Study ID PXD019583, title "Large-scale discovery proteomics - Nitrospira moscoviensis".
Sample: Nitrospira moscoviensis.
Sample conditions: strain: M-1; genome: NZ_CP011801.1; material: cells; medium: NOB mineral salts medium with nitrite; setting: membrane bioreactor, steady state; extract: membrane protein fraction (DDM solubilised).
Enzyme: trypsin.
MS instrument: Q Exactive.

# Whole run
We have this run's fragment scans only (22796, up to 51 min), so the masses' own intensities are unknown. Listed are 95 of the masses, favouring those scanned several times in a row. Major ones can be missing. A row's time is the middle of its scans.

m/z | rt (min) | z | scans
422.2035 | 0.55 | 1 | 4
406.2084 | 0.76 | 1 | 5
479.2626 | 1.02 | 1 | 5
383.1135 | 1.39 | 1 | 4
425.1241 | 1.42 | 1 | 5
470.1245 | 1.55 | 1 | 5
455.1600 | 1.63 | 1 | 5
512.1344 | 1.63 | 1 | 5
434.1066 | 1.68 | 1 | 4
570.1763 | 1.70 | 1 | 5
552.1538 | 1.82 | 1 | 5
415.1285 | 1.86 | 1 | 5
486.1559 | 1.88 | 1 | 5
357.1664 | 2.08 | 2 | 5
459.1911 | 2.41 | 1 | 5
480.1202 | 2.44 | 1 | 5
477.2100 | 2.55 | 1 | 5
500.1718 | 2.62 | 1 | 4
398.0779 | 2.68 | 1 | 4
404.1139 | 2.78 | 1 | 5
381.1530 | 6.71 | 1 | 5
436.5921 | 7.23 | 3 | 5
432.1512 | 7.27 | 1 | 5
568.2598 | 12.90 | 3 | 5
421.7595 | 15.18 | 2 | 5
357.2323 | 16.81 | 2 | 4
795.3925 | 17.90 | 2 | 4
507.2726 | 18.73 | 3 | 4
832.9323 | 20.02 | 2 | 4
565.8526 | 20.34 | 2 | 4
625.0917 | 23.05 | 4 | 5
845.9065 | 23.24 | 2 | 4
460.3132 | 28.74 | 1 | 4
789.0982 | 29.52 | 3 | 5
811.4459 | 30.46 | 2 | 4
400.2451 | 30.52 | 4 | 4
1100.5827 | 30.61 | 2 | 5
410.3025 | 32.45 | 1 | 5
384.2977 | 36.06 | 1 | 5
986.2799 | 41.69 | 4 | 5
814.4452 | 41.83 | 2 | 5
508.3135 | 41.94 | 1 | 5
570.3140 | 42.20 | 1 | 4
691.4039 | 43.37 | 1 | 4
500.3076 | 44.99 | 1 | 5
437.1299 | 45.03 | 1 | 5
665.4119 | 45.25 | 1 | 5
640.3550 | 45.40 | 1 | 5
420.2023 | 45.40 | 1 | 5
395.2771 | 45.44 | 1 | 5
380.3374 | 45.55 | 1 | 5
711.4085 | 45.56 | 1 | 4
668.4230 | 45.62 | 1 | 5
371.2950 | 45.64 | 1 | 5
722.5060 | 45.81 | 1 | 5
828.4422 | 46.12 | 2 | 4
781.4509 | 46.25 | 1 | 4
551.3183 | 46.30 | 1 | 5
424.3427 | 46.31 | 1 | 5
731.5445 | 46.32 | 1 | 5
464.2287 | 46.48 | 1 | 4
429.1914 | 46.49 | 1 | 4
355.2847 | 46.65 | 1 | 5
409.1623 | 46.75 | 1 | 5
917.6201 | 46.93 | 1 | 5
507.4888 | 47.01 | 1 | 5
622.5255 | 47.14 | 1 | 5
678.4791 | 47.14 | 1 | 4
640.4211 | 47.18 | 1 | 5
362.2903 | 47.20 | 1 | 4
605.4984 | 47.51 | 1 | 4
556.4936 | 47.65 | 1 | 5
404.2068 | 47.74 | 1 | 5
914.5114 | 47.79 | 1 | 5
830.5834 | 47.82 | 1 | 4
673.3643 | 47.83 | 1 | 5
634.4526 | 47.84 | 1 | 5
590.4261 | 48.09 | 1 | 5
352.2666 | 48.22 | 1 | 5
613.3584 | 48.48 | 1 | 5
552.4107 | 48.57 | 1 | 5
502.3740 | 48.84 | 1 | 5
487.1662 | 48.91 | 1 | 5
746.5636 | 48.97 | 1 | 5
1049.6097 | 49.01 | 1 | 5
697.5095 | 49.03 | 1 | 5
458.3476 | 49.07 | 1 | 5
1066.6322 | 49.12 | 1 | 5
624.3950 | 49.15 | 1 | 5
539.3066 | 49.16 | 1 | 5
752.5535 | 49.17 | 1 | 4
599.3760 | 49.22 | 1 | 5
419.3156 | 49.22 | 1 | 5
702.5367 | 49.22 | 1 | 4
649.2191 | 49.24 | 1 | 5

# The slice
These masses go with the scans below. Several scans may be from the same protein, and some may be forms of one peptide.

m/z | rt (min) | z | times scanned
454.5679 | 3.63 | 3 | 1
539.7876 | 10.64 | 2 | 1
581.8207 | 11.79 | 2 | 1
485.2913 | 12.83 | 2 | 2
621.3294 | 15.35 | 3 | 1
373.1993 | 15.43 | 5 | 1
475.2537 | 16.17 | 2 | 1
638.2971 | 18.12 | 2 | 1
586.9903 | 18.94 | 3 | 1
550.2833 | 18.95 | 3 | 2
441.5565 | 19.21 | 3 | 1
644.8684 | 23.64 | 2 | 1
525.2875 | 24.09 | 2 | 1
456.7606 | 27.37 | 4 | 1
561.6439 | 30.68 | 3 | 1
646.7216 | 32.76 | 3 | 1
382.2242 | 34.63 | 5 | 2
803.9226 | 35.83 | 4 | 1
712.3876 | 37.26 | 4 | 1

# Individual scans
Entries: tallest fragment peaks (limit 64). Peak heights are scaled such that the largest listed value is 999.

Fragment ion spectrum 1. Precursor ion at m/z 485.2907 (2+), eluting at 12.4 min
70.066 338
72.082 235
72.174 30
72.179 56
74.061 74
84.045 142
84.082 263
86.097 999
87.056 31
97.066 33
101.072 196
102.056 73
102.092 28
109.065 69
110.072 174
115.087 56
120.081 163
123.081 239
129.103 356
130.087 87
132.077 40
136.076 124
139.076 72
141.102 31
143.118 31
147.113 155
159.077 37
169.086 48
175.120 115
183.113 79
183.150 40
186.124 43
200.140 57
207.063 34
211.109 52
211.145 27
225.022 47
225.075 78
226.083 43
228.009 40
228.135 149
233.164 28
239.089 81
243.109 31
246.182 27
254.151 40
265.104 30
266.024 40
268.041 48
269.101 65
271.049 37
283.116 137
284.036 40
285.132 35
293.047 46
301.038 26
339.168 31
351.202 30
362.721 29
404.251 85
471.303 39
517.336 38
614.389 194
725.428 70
Identified fragments:
  70.066 immonium P
  72.082 immonium V
  74.061 immonium T
  84.045 immonium Q-NH3
  84.082 immonium K-NH3
  86.097 immonium L/I
  87.056 immonium N
  101.072 immonium Q
  129.103 y1-H2O
  130.087 y1-NH3
  147.113 y1
  159.077 int GT
  183.150 int PL-CO
  200.140 a2
  211.109 b2-NH3
  211.145 int PL
  228.135 b2
  243.109 int NQ
  246.182 y2
  339.168 b3-NH3
  362.721 y7-H2O^2
  404.251 y4
  517.336 y5
  614.389 y6
  725.428 y7-NH3
Interpretation: LNQPLGTVK
Confidence in the match: almost certain, 99%
Protein: Putative RNA polymerase sigma factor, sigma-24-like protein (NITMOv2_2457, A0A0K2GD37)

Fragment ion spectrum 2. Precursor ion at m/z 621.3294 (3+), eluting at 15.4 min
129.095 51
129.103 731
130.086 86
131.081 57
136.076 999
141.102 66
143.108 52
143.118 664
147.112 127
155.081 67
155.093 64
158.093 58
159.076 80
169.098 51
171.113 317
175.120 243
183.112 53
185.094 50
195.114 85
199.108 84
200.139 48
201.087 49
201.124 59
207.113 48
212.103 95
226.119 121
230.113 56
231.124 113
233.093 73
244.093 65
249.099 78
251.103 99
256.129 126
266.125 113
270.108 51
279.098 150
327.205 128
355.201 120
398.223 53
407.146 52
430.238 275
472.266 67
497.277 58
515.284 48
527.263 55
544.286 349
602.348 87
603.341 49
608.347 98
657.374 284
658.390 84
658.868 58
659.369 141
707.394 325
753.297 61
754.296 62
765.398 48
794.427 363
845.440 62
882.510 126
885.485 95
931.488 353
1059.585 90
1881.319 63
Identified fragments:
  131.081 int TG-CO
  136.076 immonium Y
  143.118 a2
  158.093 y1-NH3
  159.076 int TG
  171.113 b2
  175.120 y1
  199.108 int PT
  207.113 y4-NH3^2
  212.103 int NP
  251.103 int YD-CO
  256.129 int PTG
  279.098 int YD
  355.201 int PTGV
  430.238 y4
  527.263 y5-NH3
  544.286 y5
  608.347 y11^2
  657.374 y6
  658.868 y12^2
  707.394 y13^2
  765.398 b14^2
  794.427 y7
  931.488 b9
  1059.585 y9
Interpretation: GLYDPTGVKHHINPTGR
Confidence in the match: almost certain, 99%
Protein: S-adenosylmethionine synthase (metK, A0A0K2G880)

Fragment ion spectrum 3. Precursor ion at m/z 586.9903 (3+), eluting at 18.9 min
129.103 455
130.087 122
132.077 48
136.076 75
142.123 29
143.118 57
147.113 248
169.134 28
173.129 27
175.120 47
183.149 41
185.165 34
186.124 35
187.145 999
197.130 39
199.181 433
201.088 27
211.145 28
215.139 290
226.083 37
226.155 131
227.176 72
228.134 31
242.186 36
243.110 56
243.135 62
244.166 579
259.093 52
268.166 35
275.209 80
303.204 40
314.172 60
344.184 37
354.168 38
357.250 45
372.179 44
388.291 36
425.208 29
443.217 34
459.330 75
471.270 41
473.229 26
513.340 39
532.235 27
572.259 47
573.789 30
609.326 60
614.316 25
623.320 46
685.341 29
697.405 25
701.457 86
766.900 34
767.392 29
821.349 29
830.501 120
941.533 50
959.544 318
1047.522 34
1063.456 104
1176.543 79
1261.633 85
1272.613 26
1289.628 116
Identified fragments:
  129.103 y1-H2O
  130.087 y1-NH3
  136.076 immonium Y
  147.113 y1
  199.181 a2
  226.155 y2-H2O
  227.176 b2
  244.166 y2
  357.250 y3
  766.900 y13^2
  1261.633 a11
  1289.628 b11
Interpretation: LINQSQGYRNDILPK
Confidence in the match: highly likely, 90%
Protein: Protein HflK (hflK, A0A0K2GI56)
Looks chimeric with: TLEELEALKK, 2+, precursor 587.34. Ions: b2 215.139, y2 275.209, b3 344.184, y3 388.291, y4 459.330, b4 473.229, y6 701.457, y7 830.501, y8 959.544

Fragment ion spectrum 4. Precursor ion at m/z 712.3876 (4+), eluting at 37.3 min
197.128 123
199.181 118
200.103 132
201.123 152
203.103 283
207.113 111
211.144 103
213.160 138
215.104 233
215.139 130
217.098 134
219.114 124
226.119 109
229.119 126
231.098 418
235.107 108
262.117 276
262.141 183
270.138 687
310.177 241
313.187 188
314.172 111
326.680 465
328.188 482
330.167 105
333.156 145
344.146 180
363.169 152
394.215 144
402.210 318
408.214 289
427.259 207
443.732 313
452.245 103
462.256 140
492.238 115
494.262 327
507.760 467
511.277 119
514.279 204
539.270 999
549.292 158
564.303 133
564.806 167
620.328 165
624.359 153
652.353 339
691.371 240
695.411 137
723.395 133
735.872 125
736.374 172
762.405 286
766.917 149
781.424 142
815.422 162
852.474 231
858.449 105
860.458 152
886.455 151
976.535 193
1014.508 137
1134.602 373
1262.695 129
Identified fragments: -
Interpretation: unknown

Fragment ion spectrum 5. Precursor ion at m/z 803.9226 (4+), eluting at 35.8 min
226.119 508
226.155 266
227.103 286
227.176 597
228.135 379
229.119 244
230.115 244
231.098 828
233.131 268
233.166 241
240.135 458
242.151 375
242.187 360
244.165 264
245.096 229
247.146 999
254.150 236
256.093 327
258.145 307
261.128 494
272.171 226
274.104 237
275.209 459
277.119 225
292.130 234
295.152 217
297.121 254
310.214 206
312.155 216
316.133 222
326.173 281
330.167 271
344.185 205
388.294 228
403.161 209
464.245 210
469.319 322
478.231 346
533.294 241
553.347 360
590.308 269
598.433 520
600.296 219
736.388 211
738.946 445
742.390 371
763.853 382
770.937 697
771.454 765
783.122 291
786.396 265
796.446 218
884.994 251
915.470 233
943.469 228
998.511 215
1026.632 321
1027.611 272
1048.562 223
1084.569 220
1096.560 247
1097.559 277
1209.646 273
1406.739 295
Identified fragments:
  247.146 b2
  275.209 y2
  388.294 y3
  598.433 y5
  738.946 y14-CH4SO^2
  742.390 y27^4
  770.937 y14^2
  884.994 y16^2
  915.470 a8
  943.469 b8
  1026.632 y9
Interpretation: VFIDGTFYGDTDILDPM[+15.9949]AAKGEIEPLLKK
Confidence in the match: highly likely, 90%
Protein: Glutaredoxin (grxD, A0A0K2GHQ0)

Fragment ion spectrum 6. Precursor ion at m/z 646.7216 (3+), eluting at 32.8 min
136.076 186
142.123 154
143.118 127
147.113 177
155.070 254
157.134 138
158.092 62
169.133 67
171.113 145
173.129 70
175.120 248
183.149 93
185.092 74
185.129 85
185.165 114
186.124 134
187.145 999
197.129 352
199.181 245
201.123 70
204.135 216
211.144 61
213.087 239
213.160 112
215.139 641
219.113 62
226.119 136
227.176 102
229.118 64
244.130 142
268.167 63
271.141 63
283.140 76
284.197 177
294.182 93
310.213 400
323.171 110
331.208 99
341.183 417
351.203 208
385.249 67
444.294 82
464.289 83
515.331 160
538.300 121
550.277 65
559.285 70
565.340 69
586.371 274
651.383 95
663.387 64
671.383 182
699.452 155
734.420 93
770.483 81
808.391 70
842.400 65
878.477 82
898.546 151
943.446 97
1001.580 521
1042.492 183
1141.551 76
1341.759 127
Identified fragments:
  143.118 int IG-CO
  147.113 y1
  157.134 int IA-CO
  171.113 int IG
  185.092 int PD-CO
  185.129 int IA
  186.124 y2-H2O
  187.145 a2
  197.129 b2-H2O
  199.181 int II-CO
  204.135 y2
  213.087 int PD
  215.139 b2
  227.176 int II
  244.130 int DK
  268.167 int PGI
  271.141 int AAQ
  284.197 int IIG
  310.213 b3-H2O
  341.183 int PDK
  351.203 y3
  464.289 y4
  538.300 int PGIAAQ
  565.340 y11^2
  663.387 y6
  671.383 y13^2
  734.420 y7
  1001.580 y10
  1341.759 y13
Interpretation: ITIIGVPDKPGIAAQIFGK
Confidence in the match: almost certain, 99%
Protein: Aspartokinase (lysC, A0A0K2GIY5)
Looks chimeric with: SSEVRPGETVGAALAALGVR, 3+, precursor 647.36. Ions: y1 175.120, y3 331.208, y4 444.294, y5 515.331, b5 559.285, y6 586.371, y7 699.452, b8 842.400, y10 898.546, b9 943.446

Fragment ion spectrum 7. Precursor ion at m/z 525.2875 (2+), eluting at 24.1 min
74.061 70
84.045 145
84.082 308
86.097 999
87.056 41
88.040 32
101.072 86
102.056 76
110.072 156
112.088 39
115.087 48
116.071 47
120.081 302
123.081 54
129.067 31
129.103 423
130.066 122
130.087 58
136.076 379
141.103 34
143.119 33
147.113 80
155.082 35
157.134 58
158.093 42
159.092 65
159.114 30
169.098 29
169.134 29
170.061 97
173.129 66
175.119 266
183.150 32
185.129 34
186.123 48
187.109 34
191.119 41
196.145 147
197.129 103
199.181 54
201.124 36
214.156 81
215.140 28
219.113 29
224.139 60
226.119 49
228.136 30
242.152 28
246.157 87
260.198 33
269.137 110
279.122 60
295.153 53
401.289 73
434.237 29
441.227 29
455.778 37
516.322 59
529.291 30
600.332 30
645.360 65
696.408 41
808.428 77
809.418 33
Identified fragments:
  84.045 immonium E-H2O
  86.097 immonium L/I
  88.040 immonium D
  101.072 a1
  102.056 immonium E
  112.088 immonium R-NH3
  136.076 immonium Y
  158.093 y1-NH3
  175.119 y1
  214.156 a2
  224.139 b2-H2O
  242.152 b2
  401.289 y3
  516.322 y4
  645.360 y5
  808.428 y6
Interpretation: QLYEDLIR
Confidence in the match: almost certain, 99%
Protein: Outer membrane lipoprotein BamD-like domain-containing protein (NITMOv2_4838, A0A0K2GJT9)

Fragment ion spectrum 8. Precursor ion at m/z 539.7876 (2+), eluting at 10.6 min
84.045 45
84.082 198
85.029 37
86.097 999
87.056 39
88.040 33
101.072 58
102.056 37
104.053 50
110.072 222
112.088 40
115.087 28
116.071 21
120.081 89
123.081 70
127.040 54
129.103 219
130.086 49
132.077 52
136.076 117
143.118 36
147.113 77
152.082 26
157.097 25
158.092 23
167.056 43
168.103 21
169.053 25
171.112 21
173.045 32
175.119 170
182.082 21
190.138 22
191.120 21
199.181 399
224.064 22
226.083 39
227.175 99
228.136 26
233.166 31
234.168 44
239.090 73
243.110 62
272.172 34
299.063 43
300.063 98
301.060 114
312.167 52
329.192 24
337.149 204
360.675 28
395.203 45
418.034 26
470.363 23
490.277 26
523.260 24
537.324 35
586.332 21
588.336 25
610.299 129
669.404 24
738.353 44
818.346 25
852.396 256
Identified fragments:
  84.045 immonium Q-NH3
  86.097 immonium L/I
  87.056 immonium N
  101.072 immonium Q
  112.088 immonium R-NH3
  136.076 immonium Y
  158.092 y1-NH3
  175.119 y1
  199.181 a2
  227.175 b2
  228.136 int IN
  243.110 int NQ
  360.675 y6-H2O^2
  395.203 y3
  523.260 y4
  610.299 y5
  738.353 y6
  852.396 y7
Interpretation: LINQSQGYR
Confidence in the match: almost certain, 99%
Protein: Protein HflK (hflK, A0A0K2GI56)

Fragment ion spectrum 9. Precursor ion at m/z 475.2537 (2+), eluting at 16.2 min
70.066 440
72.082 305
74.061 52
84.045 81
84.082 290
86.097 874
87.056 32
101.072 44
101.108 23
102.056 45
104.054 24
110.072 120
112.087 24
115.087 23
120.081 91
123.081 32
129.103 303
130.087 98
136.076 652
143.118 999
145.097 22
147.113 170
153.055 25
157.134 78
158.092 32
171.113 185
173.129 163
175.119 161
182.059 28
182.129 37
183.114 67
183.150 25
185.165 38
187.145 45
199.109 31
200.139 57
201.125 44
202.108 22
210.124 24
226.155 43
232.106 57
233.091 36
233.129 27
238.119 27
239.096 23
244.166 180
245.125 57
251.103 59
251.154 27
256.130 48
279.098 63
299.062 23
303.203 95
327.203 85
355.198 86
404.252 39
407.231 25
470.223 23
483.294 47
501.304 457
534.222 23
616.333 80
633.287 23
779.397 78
Compared with scan 2, the neutral mass is about 912.47 Da lighter. Recurring here: that scan's b2. Shifted by that mass, divided by the ion's charge: that scan's y9 to 147.113 (y1 here), y13^2 to 251.154 (y5^2 here).
Identified fragments:
  70.066 immonium P
  72.082 immonium V
  74.061 immonium T
  84.082 immonium K-NH3
  86.097 immonium L/I
  101.108 immonium K
  129.103 y1-H2O
  130.087 y1-NH3
  136.076 immonium Y
  143.118 a2
  147.113 y1
  171.113 b2
  199.109 int PT
  238.119 int PTG-H2O
  251.103 int YD-CO
  251.154 y5^2
  256.130 int PTG
  279.098 int YD
  303.203 y3
  355.198 int PTGV
  404.252 y4
  483.294 y5-H2O
  501.304 y5
  616.333 y6
  779.397 y7
Interpretation: GLYDPTGVK
Confidence in the match: almost certain, 99%
Protein: S-adenosylmethionine synthase (metK, A0A0K2G880)

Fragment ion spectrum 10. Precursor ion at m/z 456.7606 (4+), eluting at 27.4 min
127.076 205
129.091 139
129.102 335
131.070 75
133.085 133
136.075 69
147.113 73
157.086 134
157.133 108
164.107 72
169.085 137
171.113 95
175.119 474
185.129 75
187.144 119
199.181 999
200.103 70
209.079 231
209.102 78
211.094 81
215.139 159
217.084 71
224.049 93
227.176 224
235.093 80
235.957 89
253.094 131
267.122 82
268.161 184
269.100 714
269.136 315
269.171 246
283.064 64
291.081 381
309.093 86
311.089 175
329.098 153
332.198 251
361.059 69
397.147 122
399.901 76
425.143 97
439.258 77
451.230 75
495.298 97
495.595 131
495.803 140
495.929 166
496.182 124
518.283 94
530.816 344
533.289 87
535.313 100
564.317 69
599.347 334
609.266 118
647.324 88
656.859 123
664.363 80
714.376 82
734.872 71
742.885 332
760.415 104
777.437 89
Identified fragments:
  175.119 y1
  199.181 a2
  227.176 b2
  268.161 y4^2
  399.901 y10^3
  425.143 int GDDH
  495.298 y8^2
  495.595 y13^3
  495.929 y13^3 iso1
  518.283 y4-NH3
  530.816 y9^2
  533.289 y14^3
  535.313 y4
  599.347 y10^2
  647.324 y5-NH3
  656.859 y11^2
  664.363 y5
  714.376 y12^2
  742.885 y13^2
  760.415 y6-NH3
  777.437 y6
Interpretation: ILLGDDHALVLEGFRR
Confidence in the match: almost certain, 99%
Protein: Response regulator, LuxR family (NITMOv2_4017, A0A0K2GHK1)

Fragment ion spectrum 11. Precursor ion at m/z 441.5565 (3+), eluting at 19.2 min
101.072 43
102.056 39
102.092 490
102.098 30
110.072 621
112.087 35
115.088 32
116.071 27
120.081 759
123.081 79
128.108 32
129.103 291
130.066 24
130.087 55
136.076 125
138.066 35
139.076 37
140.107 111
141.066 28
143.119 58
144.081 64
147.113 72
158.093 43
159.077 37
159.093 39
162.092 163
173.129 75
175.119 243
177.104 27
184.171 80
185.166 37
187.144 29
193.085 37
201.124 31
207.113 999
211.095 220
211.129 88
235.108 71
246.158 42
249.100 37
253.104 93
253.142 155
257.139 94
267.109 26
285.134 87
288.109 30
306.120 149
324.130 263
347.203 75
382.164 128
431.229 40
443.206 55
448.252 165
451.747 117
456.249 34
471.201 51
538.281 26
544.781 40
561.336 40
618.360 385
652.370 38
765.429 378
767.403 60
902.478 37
Identified fragments:
  102.056 immonium E
  110.072 immonium H
  112.087 immonium R-NH3
  120.081 immonium F
  158.093 y1-NH3
  175.119 y1
  207.113 a2
  235.108 b2
  246.158 y2
  249.100 int EH-H2O
  257.139 int HF-CO
  267.109 int EH
  285.134 int HF
  306.120 int GEH-H2O
  324.130 int GEH
  347.203 y3
  431.229 y4-NH3
  448.252 y4
  451.747 y8^2
  471.201 int FGEH
  544.781 y10^2
  561.336 y5
  618.360 y6
  765.429 y7
  902.478 y8
Interpretation: SFGEHFGITTAR
Confidence in the match: almost certain, 99%
Protein: BFN domain-containing protein (NITMOv2_1763, A0A0K2GB60)

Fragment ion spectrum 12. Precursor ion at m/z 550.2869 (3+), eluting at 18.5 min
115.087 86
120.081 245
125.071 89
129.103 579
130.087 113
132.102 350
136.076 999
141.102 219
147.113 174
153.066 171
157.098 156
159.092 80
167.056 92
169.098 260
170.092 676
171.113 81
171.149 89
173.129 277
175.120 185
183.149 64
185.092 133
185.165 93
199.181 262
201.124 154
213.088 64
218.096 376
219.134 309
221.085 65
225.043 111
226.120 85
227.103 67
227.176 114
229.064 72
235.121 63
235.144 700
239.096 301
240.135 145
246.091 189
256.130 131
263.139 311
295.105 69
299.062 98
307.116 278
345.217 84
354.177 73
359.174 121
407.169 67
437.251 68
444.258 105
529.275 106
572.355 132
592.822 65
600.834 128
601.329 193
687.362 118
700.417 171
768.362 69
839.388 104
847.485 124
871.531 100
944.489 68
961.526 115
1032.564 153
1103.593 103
Identified fragments:
  136.076 immonium Y
  175.120 y1
  199.181 a2
  227.176 b2
  437.251 y3
  768.362 y6
  839.388 y7
Interpretation: IIVVTM[+15.9949]HADTDYVR
Confidence in the match: highly likely, 90%
Protein: Response regulator, LuxR family (NITMOv2_4017, A0A0K2GHK1)

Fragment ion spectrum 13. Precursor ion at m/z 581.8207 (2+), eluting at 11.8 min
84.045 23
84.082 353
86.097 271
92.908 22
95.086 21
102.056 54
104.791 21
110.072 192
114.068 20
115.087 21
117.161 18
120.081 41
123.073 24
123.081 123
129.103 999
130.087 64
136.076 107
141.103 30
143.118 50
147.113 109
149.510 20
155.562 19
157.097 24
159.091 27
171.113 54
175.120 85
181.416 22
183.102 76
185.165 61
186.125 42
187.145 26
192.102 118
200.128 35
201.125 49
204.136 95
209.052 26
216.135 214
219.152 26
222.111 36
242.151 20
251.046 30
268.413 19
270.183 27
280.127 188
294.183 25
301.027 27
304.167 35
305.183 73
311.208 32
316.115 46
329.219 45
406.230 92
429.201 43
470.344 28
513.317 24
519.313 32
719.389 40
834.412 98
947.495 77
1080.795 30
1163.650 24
Identified fragments:
  84.045 immonium E-H2O
  84.082 immonium K-NH3
  86.097 immonium L/I
  102.056 immonium E
  129.103 y1-H2O
  130.087 y1-NH3
  147.113 y1
  186.125 y2-H2O
  204.136 y2
  216.135 b2
  305.183 y3
  311.208 b3-H2O
  316.115 int DEA
  329.219 b3
  406.230 y4
  429.201 int IDEA
  519.313 y5
  719.389 y7
  834.412 y8
  947.495 y9
Interpretation: SKIDEALTTGK
Confidence in the match: almost certain, 99%
Protein: Protein HflK (hflK, A0A0K2GI56)

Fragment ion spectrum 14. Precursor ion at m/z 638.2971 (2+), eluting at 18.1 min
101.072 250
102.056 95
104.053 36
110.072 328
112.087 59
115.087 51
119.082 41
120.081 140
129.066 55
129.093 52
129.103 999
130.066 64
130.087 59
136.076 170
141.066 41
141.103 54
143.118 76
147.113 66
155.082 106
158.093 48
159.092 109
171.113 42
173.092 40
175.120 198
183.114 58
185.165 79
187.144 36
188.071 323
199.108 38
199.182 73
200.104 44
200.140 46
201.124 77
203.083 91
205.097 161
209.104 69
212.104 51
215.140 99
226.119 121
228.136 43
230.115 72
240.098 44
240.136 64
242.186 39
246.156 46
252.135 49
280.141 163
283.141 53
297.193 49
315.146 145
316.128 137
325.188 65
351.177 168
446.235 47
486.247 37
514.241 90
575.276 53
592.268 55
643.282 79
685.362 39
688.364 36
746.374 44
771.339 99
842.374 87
Identified fragments:
  101.072 immonium Q
  102.056 immonium E
  110.072 immonium H
  115.087 a2
  136.076 immonium Y
  159.092 immonium W
  205.097 y1
  280.141 b3
  315.146 y2-H2O
  316.128 y2-NH3
  351.177 b4
  486.247 a5
  514.241 b5
  643.282 b6
  771.339 b7
  842.374 b8
Interpretation: AAHAYEQATQW
Confidence in the match: almost certain, 99%
Protein: Glutamyl-tRNA(Gln) amidotransferase subunit A (gatA, A0A0K2GG32)

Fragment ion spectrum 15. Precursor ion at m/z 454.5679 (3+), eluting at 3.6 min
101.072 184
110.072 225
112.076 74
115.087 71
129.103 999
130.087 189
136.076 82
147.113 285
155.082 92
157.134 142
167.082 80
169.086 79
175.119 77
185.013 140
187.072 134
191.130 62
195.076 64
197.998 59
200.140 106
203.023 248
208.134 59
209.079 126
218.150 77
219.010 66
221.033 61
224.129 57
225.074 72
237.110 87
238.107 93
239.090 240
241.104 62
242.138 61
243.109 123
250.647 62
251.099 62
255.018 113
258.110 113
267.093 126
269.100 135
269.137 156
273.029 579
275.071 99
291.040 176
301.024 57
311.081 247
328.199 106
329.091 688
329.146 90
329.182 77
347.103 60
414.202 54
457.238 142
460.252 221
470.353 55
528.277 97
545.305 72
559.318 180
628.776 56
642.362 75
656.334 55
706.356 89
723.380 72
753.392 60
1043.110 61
Identified fragments:
  101.072 immonium Q
  129.103 y1-H2O
  130.087 y1-NH3
  147.113 y1
  200.140 b2
  218.150 y2
  328.199 y3-H2O
  329.182 y3-NH3
  457.238 b5
  460.252 y4
  528.277 b6
  559.318 y5
  656.334 b7
  706.356 y6
Interpretation: AKGEAAQM[+15.9949]VNQAK
Confidence in the match: almost certain, 99%
Protein: Protein HflK (hflK, A0A0K2GI56)

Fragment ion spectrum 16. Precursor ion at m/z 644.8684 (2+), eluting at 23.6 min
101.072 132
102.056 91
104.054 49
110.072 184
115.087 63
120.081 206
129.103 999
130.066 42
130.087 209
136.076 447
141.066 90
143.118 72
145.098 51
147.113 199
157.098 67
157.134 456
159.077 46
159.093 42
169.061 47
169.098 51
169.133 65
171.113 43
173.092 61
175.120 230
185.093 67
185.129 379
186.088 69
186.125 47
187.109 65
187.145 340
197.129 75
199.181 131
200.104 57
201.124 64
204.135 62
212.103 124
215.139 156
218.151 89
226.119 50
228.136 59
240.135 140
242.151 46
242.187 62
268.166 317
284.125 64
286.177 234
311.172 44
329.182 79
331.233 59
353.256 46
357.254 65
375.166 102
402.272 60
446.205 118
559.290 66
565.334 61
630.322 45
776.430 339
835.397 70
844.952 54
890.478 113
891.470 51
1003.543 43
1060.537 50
Identified fragments:
  129.103 y1-H2O
  130.087 y1-NH3
  136.076 immonium Y
  147.113 y1
  157.134 a2
  185.129 b2
  201.124 y2-NH3
  218.151 y2
  268.166 b3-H2O
  286.177 b3
  311.172 int TLN-H2O
  329.182 int TLN
  331.233 y3
  375.166 int PNY
  402.272 y4
  446.205 int PNYA
  559.290 int PNYAL
  565.334 y5
  630.322 int PNYALA
  776.430 y7
  890.478 y8
Interpretation: ALTLNPNYALAK
Confidence in the match: almost certain, 99%
Protein: Tetratricopeptide repeat protein (NITMOv2_0946, A0A0K2G8W4)

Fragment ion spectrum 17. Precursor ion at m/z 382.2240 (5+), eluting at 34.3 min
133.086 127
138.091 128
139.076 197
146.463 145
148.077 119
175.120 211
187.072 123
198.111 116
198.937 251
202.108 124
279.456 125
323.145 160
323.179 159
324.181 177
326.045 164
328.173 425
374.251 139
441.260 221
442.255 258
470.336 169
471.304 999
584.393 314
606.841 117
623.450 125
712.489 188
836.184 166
Identified fragments: -
Interpretation: no reliable match

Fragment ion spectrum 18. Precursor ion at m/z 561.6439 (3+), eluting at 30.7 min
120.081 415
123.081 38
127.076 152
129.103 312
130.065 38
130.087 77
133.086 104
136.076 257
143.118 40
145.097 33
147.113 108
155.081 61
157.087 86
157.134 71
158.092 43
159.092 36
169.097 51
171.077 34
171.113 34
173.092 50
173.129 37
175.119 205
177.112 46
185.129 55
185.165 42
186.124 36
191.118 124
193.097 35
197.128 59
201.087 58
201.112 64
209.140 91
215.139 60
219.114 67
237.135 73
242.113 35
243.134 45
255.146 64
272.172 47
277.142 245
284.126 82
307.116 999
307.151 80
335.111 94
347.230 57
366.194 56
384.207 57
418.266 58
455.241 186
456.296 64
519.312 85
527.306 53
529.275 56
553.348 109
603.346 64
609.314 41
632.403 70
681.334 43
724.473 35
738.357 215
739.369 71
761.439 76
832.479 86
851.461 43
Identified fragments:
  120.081 immonium F
  129.103 y1-H2O
  130.087 y1-NH3
  147.113 y1
  209.140 a2
  237.135 b2
  284.126 int PGE
  347.230 y3
  366.194 b3-H2O
  384.207 b3
  418.266 y4
  455.241 b4
  519.312 y5
  609.314 b6
  632.403 y6
  738.357 b7
  761.439 y7
  832.479 y8
Interpretation: HVFAPGELAELTASIK
Confidence in the match: almost certain, 99%
Protein: Chromosomal partitioning protein ParB (parB, A0A0K2G720)

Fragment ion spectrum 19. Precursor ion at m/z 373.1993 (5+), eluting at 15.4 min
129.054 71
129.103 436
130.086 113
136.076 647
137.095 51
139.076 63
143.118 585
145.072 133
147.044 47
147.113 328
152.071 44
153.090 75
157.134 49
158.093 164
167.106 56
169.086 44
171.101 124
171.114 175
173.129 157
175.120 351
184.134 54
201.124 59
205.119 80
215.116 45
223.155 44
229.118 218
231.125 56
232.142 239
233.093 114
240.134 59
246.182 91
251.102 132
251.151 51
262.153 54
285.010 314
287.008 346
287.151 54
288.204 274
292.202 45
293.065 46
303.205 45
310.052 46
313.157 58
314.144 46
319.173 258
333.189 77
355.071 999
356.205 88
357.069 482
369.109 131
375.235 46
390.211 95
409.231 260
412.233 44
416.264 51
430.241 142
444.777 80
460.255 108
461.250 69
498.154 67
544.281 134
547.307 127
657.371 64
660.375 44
The same neutral mass as scan 2, at another charge and at about the same time. The peaks in common include that scan's b2, y1, y4, y5 and y6.
Identified fragments:
  136.076 immonium Y
  143.118 a2
  158.093 y1-NH3
  171.114 b2
  175.120 y1
  215.116 y2-NH3
  232.142 y2
  333.189 y3
  412.233 y4-H2O
  430.241 y4
  544.281 y5
  657.371 y6
Interpretation: GLYDPTGVKHHINPTGR
Confidence in the match: highly likely, 90%
Protein: S-adenosylmethionine synthase (metK, A0A0K2G880)

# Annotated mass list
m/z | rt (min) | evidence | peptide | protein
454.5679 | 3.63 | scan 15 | AKGEAAQM[+15.9949]VNQAK | hflK
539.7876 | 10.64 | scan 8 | LINQSQGYR | hflK
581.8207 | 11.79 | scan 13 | SKIDEALTTGK | hflK
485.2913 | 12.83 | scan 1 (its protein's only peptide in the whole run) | LNQPLGTVK | Putative RNA polymerase sigma factor, sigma-24-like protein (A0A0K2GD37) (rests on one peptide)
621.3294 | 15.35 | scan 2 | GLYDPTGVKHHINPTGR | metK
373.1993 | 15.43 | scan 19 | GLYDPTGVKHHINPTGR | metK
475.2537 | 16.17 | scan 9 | GLYDPTGVK | metK
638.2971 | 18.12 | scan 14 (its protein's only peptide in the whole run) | AAHAYEQATQW | gatA (rests on one peptide)
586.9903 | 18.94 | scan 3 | LINQSQGYRNDILPK | hflK
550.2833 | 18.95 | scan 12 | IIVVTM[+15.9949]HADTDYVR | Response regulator, LuxR family (A0A0K2GHK1)
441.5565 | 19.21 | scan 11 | SFGEHFGITTAR | BFN domain-containing protein (A0A0K2GB60)
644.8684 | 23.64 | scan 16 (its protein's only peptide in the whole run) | ALTLNPNYALAK | Tetratricopeptide repeat protein (A0A0K2G8W4) (rests on one peptide)
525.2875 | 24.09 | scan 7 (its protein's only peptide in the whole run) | QLYEDLIR | Outer membrane lipoprotein BamD-like domain-containing protein (A0A0K2GJT9) (rests on one peptide)
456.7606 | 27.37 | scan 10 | ILLGDDHALVLEGFRR | Response regulator, LuxR family (A0A0K2GHK1)
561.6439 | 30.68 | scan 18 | HVFAPGELAELTASIK | parB
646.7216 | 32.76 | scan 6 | ITIIGVPDKPGIAAQIFGK | lysC
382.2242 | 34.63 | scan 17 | unassigned | -
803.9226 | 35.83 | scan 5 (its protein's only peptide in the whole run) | VFIDGTFYGDTDILDPM[+15.9949]AAKGEIEPLLKK | grxD (rests on one peptide)
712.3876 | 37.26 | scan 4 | unassigned | -

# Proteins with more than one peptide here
- Scans 2, 9 and 19: 2 peptides of S-adenosylmethionine synthase (metK, A0A0K2G880). These scans cover residues 211-227 of its 382 residues.
- Scans 3, 8, 13 and 15: 4 peptides of Protein HflK (hflK, A0A0K2GI56). These scans cover residues 169-179 and 234-261 of its 343 residues.
- Scans 10 and 12: 2 peptides of Response regulator, LuxR family (NITMOv2_4017, A0A0K2GHK1). These scans cover residues 6-21 and 78-91 of its 214 residues.